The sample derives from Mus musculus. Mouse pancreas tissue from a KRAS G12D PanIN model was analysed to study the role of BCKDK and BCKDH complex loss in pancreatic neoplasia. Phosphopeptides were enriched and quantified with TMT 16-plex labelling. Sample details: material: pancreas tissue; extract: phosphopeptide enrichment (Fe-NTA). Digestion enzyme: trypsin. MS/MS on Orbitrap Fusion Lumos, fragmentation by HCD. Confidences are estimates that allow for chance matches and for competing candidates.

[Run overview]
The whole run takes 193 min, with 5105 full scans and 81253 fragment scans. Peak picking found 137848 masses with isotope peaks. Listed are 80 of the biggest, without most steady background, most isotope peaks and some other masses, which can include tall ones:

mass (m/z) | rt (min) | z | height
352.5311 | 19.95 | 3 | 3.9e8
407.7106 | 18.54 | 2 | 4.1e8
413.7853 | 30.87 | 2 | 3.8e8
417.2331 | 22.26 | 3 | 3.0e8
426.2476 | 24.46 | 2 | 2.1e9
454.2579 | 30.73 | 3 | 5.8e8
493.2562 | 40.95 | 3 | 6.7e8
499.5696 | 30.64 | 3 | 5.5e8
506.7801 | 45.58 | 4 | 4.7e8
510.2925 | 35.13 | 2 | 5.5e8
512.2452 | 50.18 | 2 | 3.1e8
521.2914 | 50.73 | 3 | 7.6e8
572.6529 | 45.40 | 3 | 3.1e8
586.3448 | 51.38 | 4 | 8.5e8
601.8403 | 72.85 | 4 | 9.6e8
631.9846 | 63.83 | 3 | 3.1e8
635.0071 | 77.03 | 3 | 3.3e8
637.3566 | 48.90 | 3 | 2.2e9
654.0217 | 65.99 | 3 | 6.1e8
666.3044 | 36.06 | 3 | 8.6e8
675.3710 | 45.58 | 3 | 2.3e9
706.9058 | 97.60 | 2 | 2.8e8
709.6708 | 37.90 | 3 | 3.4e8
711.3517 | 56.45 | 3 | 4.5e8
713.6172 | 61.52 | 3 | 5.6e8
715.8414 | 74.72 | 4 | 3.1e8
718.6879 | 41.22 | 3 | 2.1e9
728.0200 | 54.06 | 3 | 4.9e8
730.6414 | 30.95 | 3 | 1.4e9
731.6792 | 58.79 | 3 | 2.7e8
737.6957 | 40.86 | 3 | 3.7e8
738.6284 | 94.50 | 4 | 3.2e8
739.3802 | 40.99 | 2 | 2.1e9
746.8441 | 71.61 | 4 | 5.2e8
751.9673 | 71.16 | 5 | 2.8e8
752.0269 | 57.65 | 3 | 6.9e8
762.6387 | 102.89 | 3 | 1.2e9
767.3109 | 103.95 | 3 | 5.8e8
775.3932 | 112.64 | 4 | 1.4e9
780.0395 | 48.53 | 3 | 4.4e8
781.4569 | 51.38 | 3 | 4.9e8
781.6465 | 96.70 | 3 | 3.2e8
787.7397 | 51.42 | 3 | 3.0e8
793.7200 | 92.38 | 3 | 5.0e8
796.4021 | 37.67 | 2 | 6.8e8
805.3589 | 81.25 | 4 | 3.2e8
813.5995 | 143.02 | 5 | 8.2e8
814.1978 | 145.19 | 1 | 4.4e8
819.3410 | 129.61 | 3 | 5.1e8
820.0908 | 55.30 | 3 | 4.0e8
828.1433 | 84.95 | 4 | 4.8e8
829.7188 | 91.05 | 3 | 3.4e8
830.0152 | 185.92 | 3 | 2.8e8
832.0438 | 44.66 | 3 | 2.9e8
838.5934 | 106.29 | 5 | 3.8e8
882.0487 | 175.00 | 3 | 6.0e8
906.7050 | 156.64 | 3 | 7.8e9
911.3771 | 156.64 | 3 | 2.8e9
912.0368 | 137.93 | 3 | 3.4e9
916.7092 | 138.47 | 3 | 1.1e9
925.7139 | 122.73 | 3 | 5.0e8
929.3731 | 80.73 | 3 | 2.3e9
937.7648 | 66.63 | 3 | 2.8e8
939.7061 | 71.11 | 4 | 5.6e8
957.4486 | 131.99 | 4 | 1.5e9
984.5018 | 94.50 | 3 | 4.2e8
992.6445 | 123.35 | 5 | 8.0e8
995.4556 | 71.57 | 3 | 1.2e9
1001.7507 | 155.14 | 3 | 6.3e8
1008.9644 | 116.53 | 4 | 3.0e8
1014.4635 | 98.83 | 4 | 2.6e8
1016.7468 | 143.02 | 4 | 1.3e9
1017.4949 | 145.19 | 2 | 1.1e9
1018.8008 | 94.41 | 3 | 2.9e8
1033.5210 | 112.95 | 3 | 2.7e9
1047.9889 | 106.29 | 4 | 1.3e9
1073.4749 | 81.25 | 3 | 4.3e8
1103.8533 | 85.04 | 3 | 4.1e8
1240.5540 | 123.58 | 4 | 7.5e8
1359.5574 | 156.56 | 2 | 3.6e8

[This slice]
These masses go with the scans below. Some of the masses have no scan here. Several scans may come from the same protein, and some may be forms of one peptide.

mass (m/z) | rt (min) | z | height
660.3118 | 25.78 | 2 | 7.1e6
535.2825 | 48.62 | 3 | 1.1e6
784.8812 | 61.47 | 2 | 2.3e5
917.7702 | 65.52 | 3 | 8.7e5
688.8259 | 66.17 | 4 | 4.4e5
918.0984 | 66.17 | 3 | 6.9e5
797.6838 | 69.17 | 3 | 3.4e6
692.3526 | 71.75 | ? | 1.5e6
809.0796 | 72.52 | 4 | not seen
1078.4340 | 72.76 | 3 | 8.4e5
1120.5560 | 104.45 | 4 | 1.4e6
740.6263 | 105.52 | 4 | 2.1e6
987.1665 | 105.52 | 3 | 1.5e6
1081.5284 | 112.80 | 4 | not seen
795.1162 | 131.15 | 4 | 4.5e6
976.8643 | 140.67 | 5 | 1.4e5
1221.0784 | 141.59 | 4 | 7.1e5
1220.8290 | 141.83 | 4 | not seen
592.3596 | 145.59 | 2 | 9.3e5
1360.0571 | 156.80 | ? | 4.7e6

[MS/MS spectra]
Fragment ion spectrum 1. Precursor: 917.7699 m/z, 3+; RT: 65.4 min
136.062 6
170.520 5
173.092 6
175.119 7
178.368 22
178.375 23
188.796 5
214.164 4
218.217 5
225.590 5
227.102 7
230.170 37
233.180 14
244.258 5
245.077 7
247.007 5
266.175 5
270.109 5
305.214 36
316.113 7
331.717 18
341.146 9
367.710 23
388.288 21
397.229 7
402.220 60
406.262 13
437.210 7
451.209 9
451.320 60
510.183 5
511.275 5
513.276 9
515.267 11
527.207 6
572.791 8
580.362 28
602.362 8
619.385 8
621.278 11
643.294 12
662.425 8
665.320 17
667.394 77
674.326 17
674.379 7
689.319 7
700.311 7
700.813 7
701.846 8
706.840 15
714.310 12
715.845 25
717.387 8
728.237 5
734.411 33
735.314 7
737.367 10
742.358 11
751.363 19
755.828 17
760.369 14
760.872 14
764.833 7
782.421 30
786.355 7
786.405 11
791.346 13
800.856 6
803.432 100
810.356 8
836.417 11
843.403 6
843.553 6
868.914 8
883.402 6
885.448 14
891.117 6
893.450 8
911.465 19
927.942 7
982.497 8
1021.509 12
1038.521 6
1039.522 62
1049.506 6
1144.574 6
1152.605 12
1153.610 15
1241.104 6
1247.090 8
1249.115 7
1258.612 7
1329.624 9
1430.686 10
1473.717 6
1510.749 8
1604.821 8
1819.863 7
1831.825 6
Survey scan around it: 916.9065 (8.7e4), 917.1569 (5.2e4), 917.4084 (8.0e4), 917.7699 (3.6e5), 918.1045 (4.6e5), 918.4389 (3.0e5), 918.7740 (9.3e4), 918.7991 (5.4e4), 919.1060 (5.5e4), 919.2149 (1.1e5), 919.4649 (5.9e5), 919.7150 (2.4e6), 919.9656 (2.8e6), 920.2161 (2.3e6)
Top hit: [+304.2071]-TGRDS[+79.9663]PENGETAIGAEDSEK[+304.2071] - firm
Marked peaks: 803.432 -> b5-H3PO4, 667.394 -> y3, 1039.522 -> y7, 451.320 -> y1, 402.220 -> b5-H3PO4 2+, 305.214 -> cleaved tag, 734.411 -> b4, 782.421 -> y4, 580.362 -> y2, 715.845 -> b11-H3PO4 2+, 367.710 -> b4 2+, 911.465 -> y5, 751.363 -> b12-H3PO4 2+, 665.320 -> b10-H3PO4 2+, 755.828 -> b11-H2O 2+, 1153.610 -> y8 M+1, 791.346 -> b12-H2O 2+, 406.262 -> b1, 714.310 -> b10 2+, 1152.605 -> y8, 1021.509 -> y7-H2O, 621.278 -> b8 2+, 836.417 -> b14-H3PO4 2+, 515.267 -> b7-H3PO4 2+, 1430.686 -> b11-H3PO4, 451.209 -> b5 2+, 1329.624 -> b10-H3PO4, 341.146 -> internal PEN, 868.914 -> y14-NH3 2+, 982.497 -> y6, 893.450 -> y5-H2O, 1510.749 -> y12, 717.387 -> b4-NH3, 619.385 -> b3, 602.362 -> b3-NH3, 245.077 -> internal ED, 764.833 -> b11 2+, 227.102 -> internal PE, 316.113 -> internal AED, 173.092 -> internal TA, 883.402 -> b5-H2O, 527.207 -> internal PENGE

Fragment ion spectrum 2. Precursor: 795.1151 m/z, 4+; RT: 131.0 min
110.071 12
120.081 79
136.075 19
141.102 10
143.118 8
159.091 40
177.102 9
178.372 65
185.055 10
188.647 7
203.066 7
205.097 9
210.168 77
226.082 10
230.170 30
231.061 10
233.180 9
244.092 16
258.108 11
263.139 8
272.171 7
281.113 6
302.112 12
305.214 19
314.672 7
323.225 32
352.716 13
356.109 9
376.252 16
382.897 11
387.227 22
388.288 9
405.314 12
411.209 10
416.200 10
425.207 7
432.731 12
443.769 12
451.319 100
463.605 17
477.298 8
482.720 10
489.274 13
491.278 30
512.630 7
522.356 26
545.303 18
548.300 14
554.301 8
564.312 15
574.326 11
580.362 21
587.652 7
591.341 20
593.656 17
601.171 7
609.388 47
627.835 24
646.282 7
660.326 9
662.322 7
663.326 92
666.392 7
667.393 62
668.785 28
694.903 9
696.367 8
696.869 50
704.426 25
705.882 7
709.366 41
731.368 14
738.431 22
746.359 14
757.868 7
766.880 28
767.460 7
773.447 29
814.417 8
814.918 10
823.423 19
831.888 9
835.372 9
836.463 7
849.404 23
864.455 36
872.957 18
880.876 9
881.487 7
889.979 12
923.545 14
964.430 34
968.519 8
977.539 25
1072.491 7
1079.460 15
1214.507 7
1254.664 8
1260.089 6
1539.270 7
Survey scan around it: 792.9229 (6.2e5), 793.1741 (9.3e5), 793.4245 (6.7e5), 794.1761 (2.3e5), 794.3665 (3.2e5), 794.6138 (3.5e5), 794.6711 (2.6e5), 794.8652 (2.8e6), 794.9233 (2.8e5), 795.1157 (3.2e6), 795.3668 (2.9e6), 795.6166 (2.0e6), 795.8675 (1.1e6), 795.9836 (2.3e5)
Top hit: [+304.2071]-ATGGLC[+57.0215]LLGAY[+79.9663]ADSDDDESDVSEK[+304.2071] picked at isotope +1 - fair; alternatively [+304.2071]-ATGGLC[+57.0215]LLGAYADS[+79.9663]DDDESDVSEK[+304.2071] picked at isotope +1 - speculative
Marked peaks (best match): 451.319 -> y1, 667.393 -> y3, 864.455 -> b6, 704.426 -> b5, 977.539 -> b7, 580.362 -> y2, 591.341 -> b4, 305.214 -> cleaved tag, 136.075 -> imm. Y, 376.252 -> b1, 432.731 -> y5-NH3 2+, 477.298 -> b2, 968.519 -> y6, 881.487 -> y5, 836.463 -> a6

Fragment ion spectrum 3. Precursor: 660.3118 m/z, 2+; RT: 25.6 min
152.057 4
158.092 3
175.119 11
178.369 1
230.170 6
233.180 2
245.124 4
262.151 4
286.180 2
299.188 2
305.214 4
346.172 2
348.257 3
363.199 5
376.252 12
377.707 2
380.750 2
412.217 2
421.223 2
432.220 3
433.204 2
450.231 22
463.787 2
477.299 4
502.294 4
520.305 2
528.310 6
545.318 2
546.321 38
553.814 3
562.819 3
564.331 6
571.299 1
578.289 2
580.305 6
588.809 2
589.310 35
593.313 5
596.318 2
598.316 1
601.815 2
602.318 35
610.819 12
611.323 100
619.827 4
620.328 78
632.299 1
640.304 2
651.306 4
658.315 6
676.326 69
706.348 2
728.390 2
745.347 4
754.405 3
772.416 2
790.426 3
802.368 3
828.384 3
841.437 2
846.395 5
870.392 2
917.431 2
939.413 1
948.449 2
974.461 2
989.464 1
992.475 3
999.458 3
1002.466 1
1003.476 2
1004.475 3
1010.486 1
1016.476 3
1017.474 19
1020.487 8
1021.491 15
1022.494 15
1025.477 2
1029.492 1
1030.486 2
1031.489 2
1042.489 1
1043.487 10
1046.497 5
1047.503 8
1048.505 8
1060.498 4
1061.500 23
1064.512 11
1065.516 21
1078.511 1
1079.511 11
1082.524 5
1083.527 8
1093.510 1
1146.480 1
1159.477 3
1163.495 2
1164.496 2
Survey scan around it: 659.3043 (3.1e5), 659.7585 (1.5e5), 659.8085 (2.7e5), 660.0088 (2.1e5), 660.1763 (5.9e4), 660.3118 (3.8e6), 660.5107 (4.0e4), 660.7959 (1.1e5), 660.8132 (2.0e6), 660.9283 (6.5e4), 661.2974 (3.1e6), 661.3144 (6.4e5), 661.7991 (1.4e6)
Top hit: [+304.2071]-ATS[+79.9663]PESTSR - firm
Marked peaks: 611.323 -> p-H3PO4 2+, 676.326 -> y6, 546.321 -> b3-H3PO4, 450.231 -> y4, 376.252 -> b1, 175.119 -> y1, 658.315 -> y6-H2O, 363.199 -> y3, 846.395 -> y8-H3PO4, 262.151 -> y2, 245.124 -> y2-NH3, 305.214 -> cleaved tag, 477.299 -> b2, 651.306 -> p-H2O 2+, 745.347 -> y7-H3PO4, 348.257 -> a1, 158.092 -> y1-NH3, 432.220 -> y4-H2O, 772.416 -> b5-H3PO4, 870.392 -> b5, 346.172 -> y3-NH3, 433.204 -> y4-NH3, 939.413 -> b6-H2O

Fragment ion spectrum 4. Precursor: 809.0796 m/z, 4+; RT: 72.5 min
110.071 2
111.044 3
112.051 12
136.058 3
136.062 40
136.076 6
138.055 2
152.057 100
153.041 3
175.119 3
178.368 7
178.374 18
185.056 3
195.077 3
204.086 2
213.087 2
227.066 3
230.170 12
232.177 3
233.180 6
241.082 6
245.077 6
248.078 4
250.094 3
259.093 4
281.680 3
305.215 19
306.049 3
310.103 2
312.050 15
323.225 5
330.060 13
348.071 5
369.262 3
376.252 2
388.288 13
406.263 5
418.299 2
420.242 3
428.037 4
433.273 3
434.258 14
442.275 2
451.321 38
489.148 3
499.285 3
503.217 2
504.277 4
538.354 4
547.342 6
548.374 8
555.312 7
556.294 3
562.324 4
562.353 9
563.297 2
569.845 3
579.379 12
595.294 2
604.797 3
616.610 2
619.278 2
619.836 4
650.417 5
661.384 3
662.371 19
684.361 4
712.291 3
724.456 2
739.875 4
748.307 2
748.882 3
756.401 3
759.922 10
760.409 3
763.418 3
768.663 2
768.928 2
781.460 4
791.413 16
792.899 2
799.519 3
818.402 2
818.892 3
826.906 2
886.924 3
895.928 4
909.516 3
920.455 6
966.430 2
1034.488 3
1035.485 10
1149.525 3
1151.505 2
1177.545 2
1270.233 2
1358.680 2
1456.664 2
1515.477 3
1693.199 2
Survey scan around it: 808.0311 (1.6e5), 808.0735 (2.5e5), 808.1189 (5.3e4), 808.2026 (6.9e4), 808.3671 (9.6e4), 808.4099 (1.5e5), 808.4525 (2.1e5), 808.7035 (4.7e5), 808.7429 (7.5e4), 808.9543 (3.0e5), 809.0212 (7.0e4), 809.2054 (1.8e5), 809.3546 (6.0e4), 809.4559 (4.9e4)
Top hit: [+304.2071]-ELDEEDNS[+79.9663]S[+79.9663]SS[+79.9663]EEDRESTAQK[+304.2071] - tentative; alternatively [+304.2071]-ELDEEDNS[+79.9663]S[+79.9663]S[+79.9663]SEEDRESTAQK[+304.2071] - tentative
Marked peaks (best match): 451.321 -> y1, 305.215 -> cleaved tag, 662.371 -> b3, 791.413 -> b4, 434.258 -> b1, 579.379 -> y2, 1035.485 -> b6, 562.353 -> y2-NH3, 920.455 -> b5, 547.342 -> b2, 650.417 -> y3, 406.263 -> a1, 684.361 -> y9 2+, 562.324 -> y7 2+, 739.875 -> y10-H2O 2+, 619.836 -> y8 2+, 1149.525 -> b7, 763.418 -> a4, 748.882 -> y10 2+, 281.680 -> y2-NH3 2+, 489.148 -> internal DEED, 826.906 -> y12-H3PO4 2+

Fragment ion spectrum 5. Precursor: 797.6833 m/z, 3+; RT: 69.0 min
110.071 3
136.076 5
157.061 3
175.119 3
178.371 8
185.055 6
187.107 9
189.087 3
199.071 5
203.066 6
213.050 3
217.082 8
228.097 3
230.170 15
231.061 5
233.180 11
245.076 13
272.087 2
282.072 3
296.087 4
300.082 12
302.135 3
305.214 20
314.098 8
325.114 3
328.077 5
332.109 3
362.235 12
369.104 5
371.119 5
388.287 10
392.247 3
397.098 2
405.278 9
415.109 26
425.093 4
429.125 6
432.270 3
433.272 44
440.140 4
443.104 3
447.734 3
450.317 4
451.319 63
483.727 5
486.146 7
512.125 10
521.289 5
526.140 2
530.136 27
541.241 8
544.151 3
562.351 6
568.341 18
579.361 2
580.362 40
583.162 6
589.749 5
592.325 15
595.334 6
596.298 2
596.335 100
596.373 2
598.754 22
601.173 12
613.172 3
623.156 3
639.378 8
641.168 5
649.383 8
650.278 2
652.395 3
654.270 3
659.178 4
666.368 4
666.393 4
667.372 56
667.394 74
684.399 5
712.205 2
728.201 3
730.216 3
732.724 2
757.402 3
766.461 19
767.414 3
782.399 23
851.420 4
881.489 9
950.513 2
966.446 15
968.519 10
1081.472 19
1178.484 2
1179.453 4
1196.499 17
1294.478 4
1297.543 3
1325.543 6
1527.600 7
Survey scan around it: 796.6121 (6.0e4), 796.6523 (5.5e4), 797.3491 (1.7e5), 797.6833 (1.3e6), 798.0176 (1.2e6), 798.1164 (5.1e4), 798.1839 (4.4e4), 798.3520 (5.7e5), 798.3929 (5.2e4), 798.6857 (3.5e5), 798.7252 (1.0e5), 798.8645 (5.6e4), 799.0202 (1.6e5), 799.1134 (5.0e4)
Top hit: [+304.2071]-GAYADS[+79.9663]DDDESDVSEK[+304.2071] - firm
Marked peaks: 596.335 -> b3, 667.394 -> y3, 451.319 -> y1, 667.372 -> b4, 433.272 -> b2, 580.362 -> y2, 782.399 -> b5, 305.214 -> cleaved tag, 1081.472 -> b8-H3PO4, 766.461 -> y4, 568.341 -> a3, 1196.499 -> b9-H3PO4, 966.446 -> b7-H3PO4, 245.076 -> internal DE, 362.235 -> b1, 968.519 -> y6, 187.107 -> internal VS, 881.489 -> y5, 405.278 -> a2, 639.378 -> a4, 217.082 -> internal ES, 314.098 -> internal DES-H2O, 649.383 -> y3-H2O, 1527.600 -> b12-H3PO4, 1325.543 -> b10-H3PO4, 203.066 -> internal SD, 562.351 -> y2-H2O, 185.055 -> internal SD-H2O, 231.061 -> internal DD, 199.071 -> internal ES-H2O, 136.076 -> imm. Y, 1179.453 -> b8, 851.420 -> b6-H3PO4, 1294.478 -> b9, 332.109 -> internal DES, 189.087 -> internal ES-CO, 302.135 -> internal SDV, 950.513 -> y6-H2O

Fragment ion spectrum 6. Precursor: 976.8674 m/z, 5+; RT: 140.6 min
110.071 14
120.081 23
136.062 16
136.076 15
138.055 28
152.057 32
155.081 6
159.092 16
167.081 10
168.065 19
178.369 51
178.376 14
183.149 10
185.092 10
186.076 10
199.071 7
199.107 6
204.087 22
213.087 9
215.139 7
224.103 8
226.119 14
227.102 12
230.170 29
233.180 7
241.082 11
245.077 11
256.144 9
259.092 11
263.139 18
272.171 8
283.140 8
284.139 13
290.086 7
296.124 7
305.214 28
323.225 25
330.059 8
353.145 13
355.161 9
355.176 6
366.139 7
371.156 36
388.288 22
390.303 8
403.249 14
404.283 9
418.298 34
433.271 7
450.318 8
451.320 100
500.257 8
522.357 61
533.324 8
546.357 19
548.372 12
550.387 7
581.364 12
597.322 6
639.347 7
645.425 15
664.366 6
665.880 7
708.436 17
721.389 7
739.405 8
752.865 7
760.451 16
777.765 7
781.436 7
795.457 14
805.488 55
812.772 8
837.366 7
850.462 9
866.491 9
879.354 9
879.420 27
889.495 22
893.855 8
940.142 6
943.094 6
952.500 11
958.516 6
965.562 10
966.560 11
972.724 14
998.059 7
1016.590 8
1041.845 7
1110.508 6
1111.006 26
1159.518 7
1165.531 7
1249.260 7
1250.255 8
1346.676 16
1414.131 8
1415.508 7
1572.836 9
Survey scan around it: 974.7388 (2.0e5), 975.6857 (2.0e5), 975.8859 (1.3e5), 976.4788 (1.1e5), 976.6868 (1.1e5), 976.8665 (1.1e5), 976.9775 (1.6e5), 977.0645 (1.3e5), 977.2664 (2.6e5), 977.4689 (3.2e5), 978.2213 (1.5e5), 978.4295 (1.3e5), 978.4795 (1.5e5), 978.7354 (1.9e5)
Top hit: [+304.2071]-IQVDESPSADLLGS[+79.9663]PEPLATQQPQEEEEHC[+57.0215]ASSMPWAK[+304.2071] - tentative; alternatively [+304.2071]-IQVDESPSADLLGSPEPLATQQPQEEEEHC[+57.0215]AS[+79.9663]SMPWAK[+304.2071] - speculative; alternatively [+304.2071]-IQVDESPSADLLGSPEPLATQQPQEEEEHC[+57.0215]ASS[+79.9663]MPWAK[+304.2071] - speculative; alternatively [+304.2071]-IQVDESPSADLLGSPEPLAT[+79.9663]QQPQEEEEHC[+57.0215]ASSMPWAK[+304.2071] - speculative
Marked peaks (best match): 451.320 -> y1, 522.357 -> y2, 805.488 -> y4, 371.156 -> internal PSAD, 418.298 -> b1, 305.214 -> cleaved tag, 889.495 -> b5, 546.357 -> b2, 708.436 -> y3, 760.451 -> b4, 1346.676 -> b10, 159.092 -> imm. W, 645.425 -> b3, 403.249 -> y4 2+, 110.071 -> imm. H, 355.161 -> internal PQE, 1572.836 -> b12, 390.303 -> a1, 639.347 -> internal PLATQQ, 1165.531 -> y17-H2O 2+, 958.516 -> b6-H2O, 355.176 -> internal PWA, 1110.508 -> y16 2+, 597.322 -> internal PSADLL

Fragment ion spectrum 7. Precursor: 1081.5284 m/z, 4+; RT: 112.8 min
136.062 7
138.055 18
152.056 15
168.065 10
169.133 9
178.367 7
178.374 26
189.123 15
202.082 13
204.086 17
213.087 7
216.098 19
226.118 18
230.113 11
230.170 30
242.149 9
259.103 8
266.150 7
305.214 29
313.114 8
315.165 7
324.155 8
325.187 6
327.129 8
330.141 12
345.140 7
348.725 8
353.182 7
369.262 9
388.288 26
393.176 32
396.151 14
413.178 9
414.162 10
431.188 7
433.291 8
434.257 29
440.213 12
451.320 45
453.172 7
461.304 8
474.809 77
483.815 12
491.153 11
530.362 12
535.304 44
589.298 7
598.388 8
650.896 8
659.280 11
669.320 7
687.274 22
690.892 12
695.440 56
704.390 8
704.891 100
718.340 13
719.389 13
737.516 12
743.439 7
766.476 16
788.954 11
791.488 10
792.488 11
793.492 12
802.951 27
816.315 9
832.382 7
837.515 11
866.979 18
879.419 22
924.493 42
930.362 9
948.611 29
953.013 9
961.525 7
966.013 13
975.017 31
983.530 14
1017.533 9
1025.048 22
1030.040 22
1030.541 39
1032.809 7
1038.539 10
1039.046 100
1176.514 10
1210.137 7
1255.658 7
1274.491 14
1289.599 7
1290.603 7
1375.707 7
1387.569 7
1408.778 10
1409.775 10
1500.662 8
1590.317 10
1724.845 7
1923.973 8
Top hit: [+304.2071]-ETPSC[+57.0215]PK[+304.2071]PVQDTQPPES[+79.9663]PVENSEQLLQTNSGAVA - tentative; alternatively [+304.2071]-ETPSC[+57.0215]PK[+304.2071]PVQDTQPPESPVENS[+79.9663]EQLLQTNSGAVA - speculative; alternatively [+304.2071]-ETPSC[+57.0215]PK[+304.2071]PVQDTQPPESPVENSEQLLQTNS[+79.9663]GAVA - speculative; alternatively [+304.2071]-ETPSC[+57.0215]PK[+304.2071]PVQDTQPPESPVENSEQLLQT[+79.9663]NSGAVA - speculative
Marked peaks (best match): 1039.046 -> b13 2+, 704.891 -> b7 2+, 535.304 -> b2, 924.493 -> b11 2+, 1030.541 -> b13-NH3 2+, 975.017 -> b12 2+, 434.257 -> b1, 305.214 -> cleaved tag, 802.951 -> b9 2+, 879.419 -> b5, 687.274 -> internal PPES[+79.9663]PV, 1030.040 -> b13-H2O 2+, 216.098 -> internal SGA, 866.979 -> b10 2+, 189.123 -> y2, 719.389 -> b4, 966.013 -> b12-H2O 2+, 440.213 -> internal PVQD, 330.141 -> internal NSGA, 491.153 -> internal PPES[+79.9663], 1409.775 -> b7 M+1, 1408.778 -> b7, 242.149 -> y3-H2O, 327.129 -> internal QDT-H2O, 324.155 -> internal PPE, 259.103 -> internal NSG, 669.320 -> internal PVQDTQ, 315.165 -> internal SGAV, 431.188 -> internal QTNS, 345.140 -> internal QDT, 325.187 -> internal PVQ

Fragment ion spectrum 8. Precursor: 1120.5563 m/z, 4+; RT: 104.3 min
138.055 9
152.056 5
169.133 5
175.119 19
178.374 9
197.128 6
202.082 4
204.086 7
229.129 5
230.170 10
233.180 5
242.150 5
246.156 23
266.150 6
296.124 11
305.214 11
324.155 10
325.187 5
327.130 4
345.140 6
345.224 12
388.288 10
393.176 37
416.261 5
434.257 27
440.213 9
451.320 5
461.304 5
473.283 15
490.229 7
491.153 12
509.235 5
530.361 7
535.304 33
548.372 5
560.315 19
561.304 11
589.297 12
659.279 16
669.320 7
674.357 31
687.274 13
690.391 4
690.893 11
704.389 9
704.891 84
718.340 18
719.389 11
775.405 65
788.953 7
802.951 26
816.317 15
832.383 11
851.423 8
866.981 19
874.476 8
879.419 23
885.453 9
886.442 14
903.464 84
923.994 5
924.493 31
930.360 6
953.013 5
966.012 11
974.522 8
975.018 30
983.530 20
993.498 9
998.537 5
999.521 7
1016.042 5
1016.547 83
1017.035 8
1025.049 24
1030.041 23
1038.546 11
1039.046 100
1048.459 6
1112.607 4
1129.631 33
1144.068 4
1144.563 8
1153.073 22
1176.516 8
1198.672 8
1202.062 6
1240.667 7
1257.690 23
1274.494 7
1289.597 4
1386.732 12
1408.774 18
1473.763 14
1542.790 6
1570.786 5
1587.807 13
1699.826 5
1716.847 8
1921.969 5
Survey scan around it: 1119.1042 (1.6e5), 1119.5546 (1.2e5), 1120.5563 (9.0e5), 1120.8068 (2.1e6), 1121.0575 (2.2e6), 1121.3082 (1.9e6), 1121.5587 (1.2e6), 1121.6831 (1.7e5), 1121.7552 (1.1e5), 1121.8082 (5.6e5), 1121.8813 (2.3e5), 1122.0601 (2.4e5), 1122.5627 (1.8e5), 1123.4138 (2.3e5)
Top hit: [+304.2071]-ETPSC[+57.0215]PK[+304.2071]PVQDTQPPES[+79.9663]PVENSEQLLQTNSGAVAR - firm
Marked peaks: 1039.046 -> b13 2+, 903.464 -> y9, 704.891 -> b7 2+, 1016.547 -> y10, 775.405 -> y8, 535.304 -> b2, 1129.631 -> y11, 924.493 -> b11 2+, 674.357 -> y7, 975.018 -> b12 2+, 434.257 -> b1, 802.951 -> b9 2+, 1257.690 -> y12, 879.419 -> b5, 246.156 -> y2, 1030.041 -> b13-H2O 2+, 1153.073 -> y22-H3PO4 2+, 866.981 -> b10 2+, 560.315 -> y6, 175.119 -> y1, 1408.774 -> b7, 473.283 -> y5, 886.442 -> y9-NH3, 1473.763 -> y14, 1587.807 -> y15, 687.274 -> internal PPES[+79.9663]PV, 1386.732 -> y13, 345.224 -> y3, 491.153 -> internal PPES[+79.9663], 966.012 -> b12-H2O 2+, 305.214 -> cleaved tag, 719.389 -> b4, 324.155 -> internal PPE, 440.213 -> internal PVQD, 885.453 -> y9-H2O, 1716.847 -> y16, 851.423 -> a5, 874.476 -> internal PSC[+57.0215]PK[+304.2071], 669.320 -> internal PVQDTQ, 530.361 -> internal PK[+304.2071], 999.521 -> y10-NH3, 1240.667 -> y12-NH3, 1202.062 -> y22 2+, 197.128 -> internal PV, 345.140 -> internal QDT, 416.261 -> y4, 169.133 -> internal PV-CO, 998.537 -> y10-H2O, 242.150 -> internal QL, 1570.786 -> y15-NH3, 1699.826 -> y16-NH3, 229.129 -> y2-NH3, 325.187 -> internal PVQ, 327.130 -> internal QDT-H2O, 202.082 -> internal NS, 1112.607 -> y11-NH3, 690.391 -> internal C[+57.0215]PK[+304.2071]

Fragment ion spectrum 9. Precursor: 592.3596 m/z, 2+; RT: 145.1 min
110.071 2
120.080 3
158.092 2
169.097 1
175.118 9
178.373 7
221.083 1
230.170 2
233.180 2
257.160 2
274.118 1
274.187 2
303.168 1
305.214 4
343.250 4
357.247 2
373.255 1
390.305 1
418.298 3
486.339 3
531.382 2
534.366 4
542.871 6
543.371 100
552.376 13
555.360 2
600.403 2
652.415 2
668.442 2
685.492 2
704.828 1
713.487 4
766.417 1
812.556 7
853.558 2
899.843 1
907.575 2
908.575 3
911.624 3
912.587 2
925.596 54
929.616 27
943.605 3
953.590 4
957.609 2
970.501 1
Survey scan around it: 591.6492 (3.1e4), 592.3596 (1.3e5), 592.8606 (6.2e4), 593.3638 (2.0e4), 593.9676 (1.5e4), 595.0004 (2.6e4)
Top hit: [+304.2071]-LLS[+79.9663]LVVR - tentative; alternatively [+304.2071]-LIS[+79.9663]LVVR - tentative
Marked peaks (best match): 543.371 -> p-H3PO4 2+, 175.118 -> y1, 812.556 -> b5-H3PO4, 713.487 -> b4-H3PO4, 305.214 -> cleaved tag, 486.339 -> y4, 418.298 -> b1, 911.624 -> b6-H3PO4, 257.160 -> y2-NH3, 600.403 -> b3-H3PO4, 274.187 -> y2, 158.092 -> y1-NH3, 555.360 -> y5-H3PO4, 531.382 -> b2, 668.442 -> y6-H3PO4, 373.255 -> y3, 766.417 -> y6, 390.305 -> a1

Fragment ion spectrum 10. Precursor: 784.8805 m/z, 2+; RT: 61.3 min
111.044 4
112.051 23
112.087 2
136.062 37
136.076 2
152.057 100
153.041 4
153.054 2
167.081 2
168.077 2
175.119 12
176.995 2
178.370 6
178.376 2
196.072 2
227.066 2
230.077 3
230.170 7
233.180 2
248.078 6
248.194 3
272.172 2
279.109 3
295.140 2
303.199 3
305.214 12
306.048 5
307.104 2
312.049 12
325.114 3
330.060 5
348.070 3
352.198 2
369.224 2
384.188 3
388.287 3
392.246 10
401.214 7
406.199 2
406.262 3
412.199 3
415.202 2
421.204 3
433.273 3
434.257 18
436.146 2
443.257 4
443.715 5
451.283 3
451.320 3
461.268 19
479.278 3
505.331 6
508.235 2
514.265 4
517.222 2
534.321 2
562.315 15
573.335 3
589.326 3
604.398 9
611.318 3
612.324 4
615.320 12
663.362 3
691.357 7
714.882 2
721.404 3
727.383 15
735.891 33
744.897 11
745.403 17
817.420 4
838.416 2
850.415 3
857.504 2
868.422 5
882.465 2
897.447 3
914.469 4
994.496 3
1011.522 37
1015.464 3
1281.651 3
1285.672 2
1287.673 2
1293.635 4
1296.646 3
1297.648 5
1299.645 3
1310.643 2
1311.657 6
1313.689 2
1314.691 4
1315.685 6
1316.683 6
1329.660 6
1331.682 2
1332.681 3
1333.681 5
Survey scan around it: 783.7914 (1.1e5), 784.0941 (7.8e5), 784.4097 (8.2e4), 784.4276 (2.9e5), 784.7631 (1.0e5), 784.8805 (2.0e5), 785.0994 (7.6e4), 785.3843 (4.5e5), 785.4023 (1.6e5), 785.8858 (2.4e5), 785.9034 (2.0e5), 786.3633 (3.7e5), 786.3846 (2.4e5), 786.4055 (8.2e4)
Top hit: [+304.2071]-AREES[+79.9663]WGPPR - good
Marked peaks: 735.891 -> p-H3PO4 2+, 305.214 -> cleaved tag, 175.119 -> y1, 612.324 -> y5, 1296.646 -> b9-H3PO4, 369.224 -> y3, 272.172 -> y2, 352.198 -> y3-NH3, 112.087 -> imm. R-NH3

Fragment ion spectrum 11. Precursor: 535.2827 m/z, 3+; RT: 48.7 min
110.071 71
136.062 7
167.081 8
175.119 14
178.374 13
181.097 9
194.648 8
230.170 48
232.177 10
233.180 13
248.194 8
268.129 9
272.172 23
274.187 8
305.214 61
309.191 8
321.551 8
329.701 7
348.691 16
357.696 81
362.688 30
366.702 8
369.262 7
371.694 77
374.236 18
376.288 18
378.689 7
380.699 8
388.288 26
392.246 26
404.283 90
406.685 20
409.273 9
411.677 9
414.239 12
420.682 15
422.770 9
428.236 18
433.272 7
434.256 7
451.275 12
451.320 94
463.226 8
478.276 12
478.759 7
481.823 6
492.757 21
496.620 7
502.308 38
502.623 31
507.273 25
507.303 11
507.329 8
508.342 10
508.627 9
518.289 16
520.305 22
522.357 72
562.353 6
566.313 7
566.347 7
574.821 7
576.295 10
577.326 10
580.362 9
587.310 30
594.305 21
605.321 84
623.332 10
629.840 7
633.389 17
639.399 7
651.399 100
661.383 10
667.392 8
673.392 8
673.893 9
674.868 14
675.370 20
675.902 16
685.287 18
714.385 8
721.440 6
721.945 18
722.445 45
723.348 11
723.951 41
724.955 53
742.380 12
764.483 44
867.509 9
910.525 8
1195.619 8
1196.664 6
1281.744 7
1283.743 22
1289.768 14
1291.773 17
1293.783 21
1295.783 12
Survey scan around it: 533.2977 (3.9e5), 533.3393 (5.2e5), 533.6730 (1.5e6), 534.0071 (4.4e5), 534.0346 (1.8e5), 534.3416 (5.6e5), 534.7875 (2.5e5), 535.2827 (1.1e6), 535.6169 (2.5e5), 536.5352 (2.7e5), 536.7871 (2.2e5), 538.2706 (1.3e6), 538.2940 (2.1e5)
Top hit: [+304.2071]-SS[+79.9663]GSHLEAK[+304.2071] - good; alternatively [+304.2071]-S[+79.9663]SGSHLEAK[+304.2071] - speculative
Marked peaks (best match): 651.399 -> y3, 451.320 -> y1, 605.321 -> b4-H3PO4, 371.694 -> b5-H3PO4 2+, 522.357 -> y2, 110.071 -> imm. H, 305.214 -> cleaved tag, 764.483 -> y4, 502.623 -> p-H3PO4 3+, 392.246 -> b1, 492.757 -> b7-H3PO4 2+, 428.236 -> b6-H3PO4 2+, 374.236 -> y4-NH3 2+, 685.287 -> b4-H2O, 633.389 -> y3-H2O, 518.289 -> b3-H3PO4, 420.682 -> b5 2+, 742.380 -> b5-H3PO4, 451.275 -> y5 2+, 411.677 -> b5-H2O 2+

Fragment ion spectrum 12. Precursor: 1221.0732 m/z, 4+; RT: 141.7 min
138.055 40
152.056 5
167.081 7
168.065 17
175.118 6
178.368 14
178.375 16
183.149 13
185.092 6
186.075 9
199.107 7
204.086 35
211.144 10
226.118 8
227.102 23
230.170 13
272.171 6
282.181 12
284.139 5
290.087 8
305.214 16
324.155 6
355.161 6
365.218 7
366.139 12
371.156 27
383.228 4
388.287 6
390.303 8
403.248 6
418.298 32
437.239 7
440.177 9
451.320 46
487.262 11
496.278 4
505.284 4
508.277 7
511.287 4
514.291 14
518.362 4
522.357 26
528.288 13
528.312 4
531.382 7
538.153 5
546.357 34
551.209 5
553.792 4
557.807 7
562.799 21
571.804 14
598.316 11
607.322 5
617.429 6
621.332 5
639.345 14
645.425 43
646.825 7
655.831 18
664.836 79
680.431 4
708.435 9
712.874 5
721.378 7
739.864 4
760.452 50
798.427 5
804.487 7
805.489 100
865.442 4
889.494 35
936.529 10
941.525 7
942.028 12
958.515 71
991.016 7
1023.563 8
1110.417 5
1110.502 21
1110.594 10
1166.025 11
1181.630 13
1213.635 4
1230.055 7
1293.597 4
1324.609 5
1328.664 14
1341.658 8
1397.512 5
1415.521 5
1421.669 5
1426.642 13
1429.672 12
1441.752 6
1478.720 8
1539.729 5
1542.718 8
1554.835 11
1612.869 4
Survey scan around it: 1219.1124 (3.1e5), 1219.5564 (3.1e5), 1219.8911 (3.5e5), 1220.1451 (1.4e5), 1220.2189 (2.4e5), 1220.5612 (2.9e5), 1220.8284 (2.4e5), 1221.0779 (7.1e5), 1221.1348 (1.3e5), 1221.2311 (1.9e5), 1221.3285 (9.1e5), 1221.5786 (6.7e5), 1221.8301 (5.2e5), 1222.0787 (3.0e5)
Top hit: [+304.2071]-IQVDES[+79.9663]PSADLLGSPEPLATQQPQEEEEHC[+57.0215]ASSMPWAK[+304.2071] picked at isotope +1 - good; alternatively [+304.2071]-IQVDES[+79.9663]PSADLLGSPEPLATQQ[+0.9840]PQEEEEHC[+57.0215]ASSMPWAK[+304.2071] - speculative; alternatively [+304.2071]-IQVDES[+79.9663]PSADLLGSPEPLATQ[+0.9840]QPQEEEEHC[+57.0215]ASSMPWAK[+304.2071] - speculative
Marked peaks (best match): 805.489 -> y4, 958.515 -> b6-H3PO4, 760.452 -> b4, 451.320 -> y1, 645.425 -> b3, 889.494 -> b5, 546.357 -> b2, 418.298 -> b1, 371.156 -> internal PSAD, 522.357 -> y2, 227.102 -> internal PE, 1110.502 -> y16 2+, 305.214 -> cleaved tag, 639.345 -> internal PLATQQ, 1328.664 -> b10-H3PO4, 183.149 -> internal PL-CO, 1426.642 -> b10, 1181.630 -> y8, 282.181 -> internal PLA, 1429.672 -> y22 2+, 1554.835 -> b12-H3PO4, 1166.025 -> y17-NH3 2+, 211.144 -> internal PL, 936.529 -> y5, 1110.594 -> y7, 708.435 -> y3, 1542.718 -> y24 2+, 1341.658 -> y9, 1023.563 -> y6, 226.118 -> internal QP, 1478.720 -> y10, 390.303 -> a1, 437.239 -> internal PEPL, 508.277 -> internal PEPLA, 167.081 -> internal PS-H2O, 199.107 -> internal PE-CO, 1230.055 -> y18-NH3 2+, 355.161 -> internal PQE, 185.092 -> internal PS, 617.429 -> a3, 324.155 -> internal PEP, 1441.752 -> b11-H3PO4, 403.248 -> y4 2+, 1324.609 -> y20 2+, 284.139 -> internal PW, 1539.729 -> b11, 511.287 -> internal PLATQ, 383.228 -> internal PLAT, 1213.635 -> b9-H3PO4, 739.864 -> y10 2+, 518.362 -> a2, 1293.597 -> b9-H2O

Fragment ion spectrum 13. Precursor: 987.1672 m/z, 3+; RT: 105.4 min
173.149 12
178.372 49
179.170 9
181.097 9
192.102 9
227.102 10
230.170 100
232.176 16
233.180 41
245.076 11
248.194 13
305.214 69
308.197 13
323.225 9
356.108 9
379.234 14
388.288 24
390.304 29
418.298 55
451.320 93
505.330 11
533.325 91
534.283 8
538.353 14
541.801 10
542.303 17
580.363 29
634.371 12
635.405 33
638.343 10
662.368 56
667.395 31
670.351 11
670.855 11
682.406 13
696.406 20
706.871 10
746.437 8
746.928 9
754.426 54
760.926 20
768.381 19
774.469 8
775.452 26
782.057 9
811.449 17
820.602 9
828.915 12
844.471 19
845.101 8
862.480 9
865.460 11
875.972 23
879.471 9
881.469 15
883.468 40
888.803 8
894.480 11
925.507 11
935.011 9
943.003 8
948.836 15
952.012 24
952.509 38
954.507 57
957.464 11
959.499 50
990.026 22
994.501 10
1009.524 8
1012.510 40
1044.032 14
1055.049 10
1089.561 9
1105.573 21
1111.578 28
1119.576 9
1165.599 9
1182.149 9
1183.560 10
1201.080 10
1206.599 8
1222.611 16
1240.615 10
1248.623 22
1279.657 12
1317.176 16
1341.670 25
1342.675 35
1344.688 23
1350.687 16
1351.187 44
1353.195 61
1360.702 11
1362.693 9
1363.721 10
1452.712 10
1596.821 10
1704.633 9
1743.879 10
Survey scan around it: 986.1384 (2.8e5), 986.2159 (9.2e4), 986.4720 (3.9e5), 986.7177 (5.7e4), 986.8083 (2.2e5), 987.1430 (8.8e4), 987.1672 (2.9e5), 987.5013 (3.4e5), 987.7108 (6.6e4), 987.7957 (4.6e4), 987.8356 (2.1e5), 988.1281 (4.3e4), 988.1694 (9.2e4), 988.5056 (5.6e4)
Top hit: [+304.2071]-IDEIS[+79.9663]DK[+304.2071]ETEVEESSEK[+304.2071] - firm
Marked peaks: 451.320 -> y1, 533.325 -> b2, 305.214 -> cleaved tag, 954.507 -> p-H3PO4 3+, 662.368 -> b3, 418.298 -> b1, 754.426 -> y4, 959.499 -> b6-H3PO4, 883.468 -> y5, 1012.510 -> y6, 952.509 -> y11 2+ M+1, 1342.675 -> y9 M+1, 667.395 -> y3, 580.363 -> y2, 390.304 -> a1, 1111.578 -> y7, 775.452 -> b4, 1341.670 -> y9, 952.012 -> y11 2+, 875.972 -> b10-H3PO4 2+, 990.026 -> b12-H3PO4 2+, 760.926 -> b8-H3PO4 2+, 696.406 -> b7-H3PO4 2+, 844.471 -> b5-H3PO4, 811.449 -> b9-H3PO4 2+, 1222.611 -> y8-H2O, 1044.032 -> y13-H3PO4 2+, 634.371 -> a3, 865.460 -> y5-H2O, 505.330 -> a2, 245.076 -> internal DE, 925.507 -> b11-H3PO4 2+, 1452.712 -> y10-H2O, 1240.615 -> y8, 994.501 -> y6-H2O, 943.003 -> y11-H2O 2+, 1009.524 -> y12 2+

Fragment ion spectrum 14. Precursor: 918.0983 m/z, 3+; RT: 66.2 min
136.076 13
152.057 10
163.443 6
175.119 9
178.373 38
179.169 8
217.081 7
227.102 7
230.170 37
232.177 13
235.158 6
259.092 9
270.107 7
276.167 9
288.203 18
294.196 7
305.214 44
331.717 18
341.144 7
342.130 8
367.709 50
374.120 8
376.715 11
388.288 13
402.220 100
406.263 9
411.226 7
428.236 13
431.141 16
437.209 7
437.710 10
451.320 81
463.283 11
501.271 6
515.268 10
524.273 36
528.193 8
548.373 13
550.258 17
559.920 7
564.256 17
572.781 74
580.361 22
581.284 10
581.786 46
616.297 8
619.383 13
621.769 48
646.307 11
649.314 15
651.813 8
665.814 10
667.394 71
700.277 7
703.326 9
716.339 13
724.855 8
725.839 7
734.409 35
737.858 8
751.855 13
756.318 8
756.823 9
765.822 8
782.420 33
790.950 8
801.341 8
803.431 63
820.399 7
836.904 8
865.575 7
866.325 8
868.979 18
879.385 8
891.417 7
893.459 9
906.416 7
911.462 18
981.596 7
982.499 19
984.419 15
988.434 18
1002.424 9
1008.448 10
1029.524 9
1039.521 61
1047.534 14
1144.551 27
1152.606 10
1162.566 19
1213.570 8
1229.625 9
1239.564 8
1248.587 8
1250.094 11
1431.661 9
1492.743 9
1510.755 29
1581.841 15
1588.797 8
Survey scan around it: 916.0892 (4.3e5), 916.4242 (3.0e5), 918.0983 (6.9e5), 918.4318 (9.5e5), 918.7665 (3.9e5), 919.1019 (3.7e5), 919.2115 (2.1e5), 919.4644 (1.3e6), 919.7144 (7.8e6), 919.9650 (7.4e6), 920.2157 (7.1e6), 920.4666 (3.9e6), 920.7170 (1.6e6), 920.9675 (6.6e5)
Relative to scan 1, the neutral mass is about 0.99 Da heavier. Recurring here: scan 1's y1, y2, y3, y4, y5, y6, y7 and y8.
Top hit: [+304.2071]-TGRDSPEN[+0.9840]GET[+79.9663]AIGAEDSEK[+304.2071] - good
Marked peaks: 402.220 -> b5-H2O 2+, 451.320 -> y1, 572.781 -> b8-H2O 2+, 667.394 -> y3, 803.431 -> b5-H2O, 1039.521 -> y7, 367.709 -> b4 2+, 581.786 -> b8 2+, 305.214 -> cleaved tag, 524.273 -> b7 2+, 734.409 -> b4, 782.420 -> y4, 1144.551 -> b8-H2O, 580.361 -> y2, 1162.566 -> b8, 982.499 -> y6, 911.462 -> y5, 431.141 -> internal EN[+0.9840]GE, 1047.534 -> b7, 751.855 -> b12-H3PO4 2+, 619.383 -> b3, 716.339 -> b11-H3PO4 2+, 463.283 -> b2, 515.268 -> b7-H2O 2+, 665.814 -> b10-H2O 2+, 1152.606 -> y8, 406.263 -> b1, 756.823 -> b11-H2O 2+ M+1, 1492.743 -> y12-H3PO4, 1029.524 -> b7-H2O, 1431.661 -> b11-H3PO4, 893.459 -> y5-H2O, 528.193 -> internal PEN[+0.9840]GE, 756.318 -> b11-H2O 2+, 342.130 -> internal PEN[+0.9840], 836.904 -> b14-H3PO4 2+, 411.226 -> b5 2+, 227.102 -> internal PE, 217.081 -> internal SE

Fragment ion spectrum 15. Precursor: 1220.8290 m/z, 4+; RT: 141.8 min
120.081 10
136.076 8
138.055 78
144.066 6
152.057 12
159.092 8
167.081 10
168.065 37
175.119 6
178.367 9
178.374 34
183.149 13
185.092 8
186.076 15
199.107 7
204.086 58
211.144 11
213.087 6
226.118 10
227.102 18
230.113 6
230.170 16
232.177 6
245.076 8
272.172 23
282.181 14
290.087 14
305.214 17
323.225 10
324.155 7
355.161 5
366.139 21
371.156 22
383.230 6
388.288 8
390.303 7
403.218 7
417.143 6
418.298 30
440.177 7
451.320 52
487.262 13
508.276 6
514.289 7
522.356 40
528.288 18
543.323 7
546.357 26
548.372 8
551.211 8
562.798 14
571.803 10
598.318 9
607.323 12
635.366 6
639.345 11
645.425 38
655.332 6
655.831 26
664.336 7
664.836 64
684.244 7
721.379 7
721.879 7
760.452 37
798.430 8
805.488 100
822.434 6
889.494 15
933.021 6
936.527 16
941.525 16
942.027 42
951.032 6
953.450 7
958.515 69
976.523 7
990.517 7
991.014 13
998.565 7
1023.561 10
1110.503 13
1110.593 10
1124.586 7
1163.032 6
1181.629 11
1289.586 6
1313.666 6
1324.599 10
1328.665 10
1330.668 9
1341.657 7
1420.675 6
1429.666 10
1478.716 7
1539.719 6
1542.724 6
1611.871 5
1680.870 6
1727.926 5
Top hit: [+304.2071]-IQVDES[+79.9663]PSADLLGSPEPLATQQPQEEEEHC[+57.0215]ASSMPWAK[+304.2071] - good; alternatively [+304.2071]-IQVDESPS[+79.9663]ADLLGSPEPLATQQPQEEEEHC[+57.0215]ASSMPWAK[+304.2071] - speculative
Marked peaks (best match): 805.488 -> y4, 958.515 -> b6-H3PO4, 451.320 -> y1, 522.356 -> y2, 645.425 -> b3, 760.452 -> b4, 418.298 -> b1, 546.357 -> b2, 371.156 -> internal PSAD, 305.214 -> cleaved tag, 936.527 -> y5, 889.494 -> b5, 282.181 -> internal PLA, 1110.503 -> y16 2+, 639.345 -> internal PLATQQ, 1181.629 -> y8, 1328.665 -> b10-H3PO4, 1429.666 -> y22 2+, 1023.561 -> y6, 1110.593 -> y7, 1324.599 -> y20 2+, 159.092 -> imm. W, 953.450 -> y22 3+, 324.155 -> internal PEP, 390.303 -> a1, 1478.716 -> y10, 1341.657 -> y9, 1420.675 -> y22-H2O 2+, 383.230 -> internal PLAT, 508.276 -> internal PEPLA, 1542.724 -> y24 2+, 1539.719 -> b11, 355.161 -> internal PQE

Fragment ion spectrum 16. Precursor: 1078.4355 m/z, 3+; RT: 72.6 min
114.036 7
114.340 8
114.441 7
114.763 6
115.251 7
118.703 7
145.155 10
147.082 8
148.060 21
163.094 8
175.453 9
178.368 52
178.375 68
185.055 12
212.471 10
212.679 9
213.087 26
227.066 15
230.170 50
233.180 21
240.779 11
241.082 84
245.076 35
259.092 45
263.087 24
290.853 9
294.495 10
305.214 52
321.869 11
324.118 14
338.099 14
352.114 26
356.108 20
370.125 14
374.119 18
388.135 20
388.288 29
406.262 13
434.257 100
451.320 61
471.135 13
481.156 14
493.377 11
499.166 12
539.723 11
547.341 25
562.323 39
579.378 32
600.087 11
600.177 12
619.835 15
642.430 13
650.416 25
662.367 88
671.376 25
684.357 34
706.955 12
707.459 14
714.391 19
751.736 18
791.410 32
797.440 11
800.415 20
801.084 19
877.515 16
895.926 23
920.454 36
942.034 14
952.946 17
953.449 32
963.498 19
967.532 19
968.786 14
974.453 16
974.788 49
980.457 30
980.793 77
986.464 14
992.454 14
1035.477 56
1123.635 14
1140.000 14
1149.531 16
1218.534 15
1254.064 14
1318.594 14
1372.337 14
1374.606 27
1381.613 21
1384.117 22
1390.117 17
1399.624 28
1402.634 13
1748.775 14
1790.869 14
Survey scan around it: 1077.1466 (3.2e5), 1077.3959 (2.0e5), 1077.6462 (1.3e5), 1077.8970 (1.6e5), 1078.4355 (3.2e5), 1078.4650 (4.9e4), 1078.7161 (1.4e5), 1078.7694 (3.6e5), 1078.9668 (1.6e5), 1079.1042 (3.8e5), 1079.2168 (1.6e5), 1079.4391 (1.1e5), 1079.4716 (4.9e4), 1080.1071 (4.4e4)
Top hit: [+304.2071]-ELDEEDNSS[+79.9663]S[+79.9663]S[+79.9663]EEDRESTAQK[+304.2071] - speculative; alternatively [+304.2071]-ELDEEDNS[+79.9663]S[+79.9663]S[+79.9663]SEEDRESTAQK[+304.2071] - speculative; alternatively [+304.2071]-ELDEEDNS[+79.9663]SS[+79.9663]S[+79.9663]EEDRESTAQK[+304.2071] - speculative; alternatively [+304.2071]-ELDEEDNS[+79.9663]S[+79.9663]SS[+79.9663]EEDRESTAQK[+304.2071] - speculative
Marked peaks (best match): 434.257 -> b1, 662.367 -> b3, 451.320 -> y1, 1035.477 -> b6, 305.214 -> cleaved tag, 562.323 -> y7 2+, 920.454 -> b5, 684.357 -> y9 2+, 579.378 -> y2, 791.410 -> b4, 547.341 -> b2, 650.416 -> y3, 356.108 -> internal DEE-H2O, 967.532 -> y6, 374.119 -> internal DEE, 1149.531 -> b7, 619.835 -> y8 2+, 1218.534 -> b8-H2O, 1123.635 -> y7, 406.262 -> a1

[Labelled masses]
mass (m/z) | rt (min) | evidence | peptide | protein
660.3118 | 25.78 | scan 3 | [+304.2071]-ATS[+79.9663]PESTSR | Fnbp4
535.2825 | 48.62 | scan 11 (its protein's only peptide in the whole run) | [+304.2071]-SS[+79.9663]GSHLEAK[+304.2071] (site uncertain) | Tmem109 (rests on one peptide)
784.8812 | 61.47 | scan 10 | [+304.2071]-AREES[+79.9663]WGPPR | Eif3a
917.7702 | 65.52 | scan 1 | [+304.2071]-TGRDS[+79.9663]PENGETAIGAEDSEK[+304.2071] | Fnbp4
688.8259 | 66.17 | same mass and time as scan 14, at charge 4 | [+304.2071]-TGRDSPEN[+0.9840]GET[+79.9663]AIGAEDSEK[+304.2071] | Fnbp4
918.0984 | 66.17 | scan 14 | [+304.2071]-TGRDSPEN[+0.9840]GET[+79.9663]AIGAEDSEK[+304.2071] | Fnbp4
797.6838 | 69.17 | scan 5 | [+304.2071]-GAYADS[+79.9663]DDDESDVSEK[+304.2071] | Fnbp4
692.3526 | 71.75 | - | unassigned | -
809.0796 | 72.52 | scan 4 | [+304.2071]-ELDEEDNS[+79.9663]S[+79.9663]SS[+79.9663]EEDRESTAQK[+304.2071] (site uncertain) | Fnbp4
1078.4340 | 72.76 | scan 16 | [+304.2071]-ELDEEDNSS[+79.9663]S[+79.9663]S[+79.9663]EEDRESTAQK[+304.2071] (site uncertain) | Fnbp4
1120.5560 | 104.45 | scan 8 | [+304.2071]-ETPSC[+57.0215]PK[+304.2071]PVQDTQPPES[+79.9663]PVENSEQLLQTNSGAVAR | Mavs
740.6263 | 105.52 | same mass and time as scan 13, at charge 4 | [+304.2071]-IDEIS[+79.9663]DK[+304.2071]ETEVEESSEK[+304.2071] | Fnbp4
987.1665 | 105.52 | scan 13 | [+304.2071]-IDEIS[+79.9663]DK[+304.2071]ETEVEESSEK[+304.2071] | Fnbp4
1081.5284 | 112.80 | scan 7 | [+304.2071]-ETPSC[+57.0215]PK[+304.2071]PVQDTQPPES[+79.9663]PVENSEQLLQTNSGAVA (site uncertain) | Mavs
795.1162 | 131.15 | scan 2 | [+304.2071]-ATGGLC[+57.0215]LLGAY[+79.9663]ADSDDDESDVSEK[+304.2071] picked at isotope +1 (site uncertain) | Fnbp4
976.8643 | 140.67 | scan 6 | [+304.2071]-IQVDESPSADLLGS[+79.9663]PEPLATQQPQEEEEHC[+57.0215]ASSMPWAK[+304.2071] (site uncertain) | Mavs
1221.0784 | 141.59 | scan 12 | [+304.2071]-IQVDES[+79.9663]PSADLLGSPEPLATQQPQEEEEHC[+57.0215]ASSMPWAK[+304.2071] picked at isotope +1 | Mavs
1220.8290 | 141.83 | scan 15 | [+304.2071]-IQVDES[+79.9663]PSADLLGSPEPLATQQPQEEEEHC[+57.0215]ASSMPWAK[+304.2071] (site uncertain) | Mavs
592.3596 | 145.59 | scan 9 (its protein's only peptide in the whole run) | [+304.2071]-LLS[+79.9663]LVVR (I or L uncertain) | Gpr182 (or a close relative) (rests on one peptide)
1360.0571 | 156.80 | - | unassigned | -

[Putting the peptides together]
- Scans 1, 2, 3, 4, 5, 13, 14 and 16: 6 peptides of Formin-binding protein 4 (Fnbp4, Q6ZQ03). These scans cover residues 107-130, 470-478, 483-519 and 970-990 of its 1031 residues.
- Scans 6, 7, 8, 12 and 15: 3 peptides of Mitochondrial antiviral-signaling protein (Mavs, Q8VCF0). These scans cover residues 136-170 and 441-478 of its 503 residues.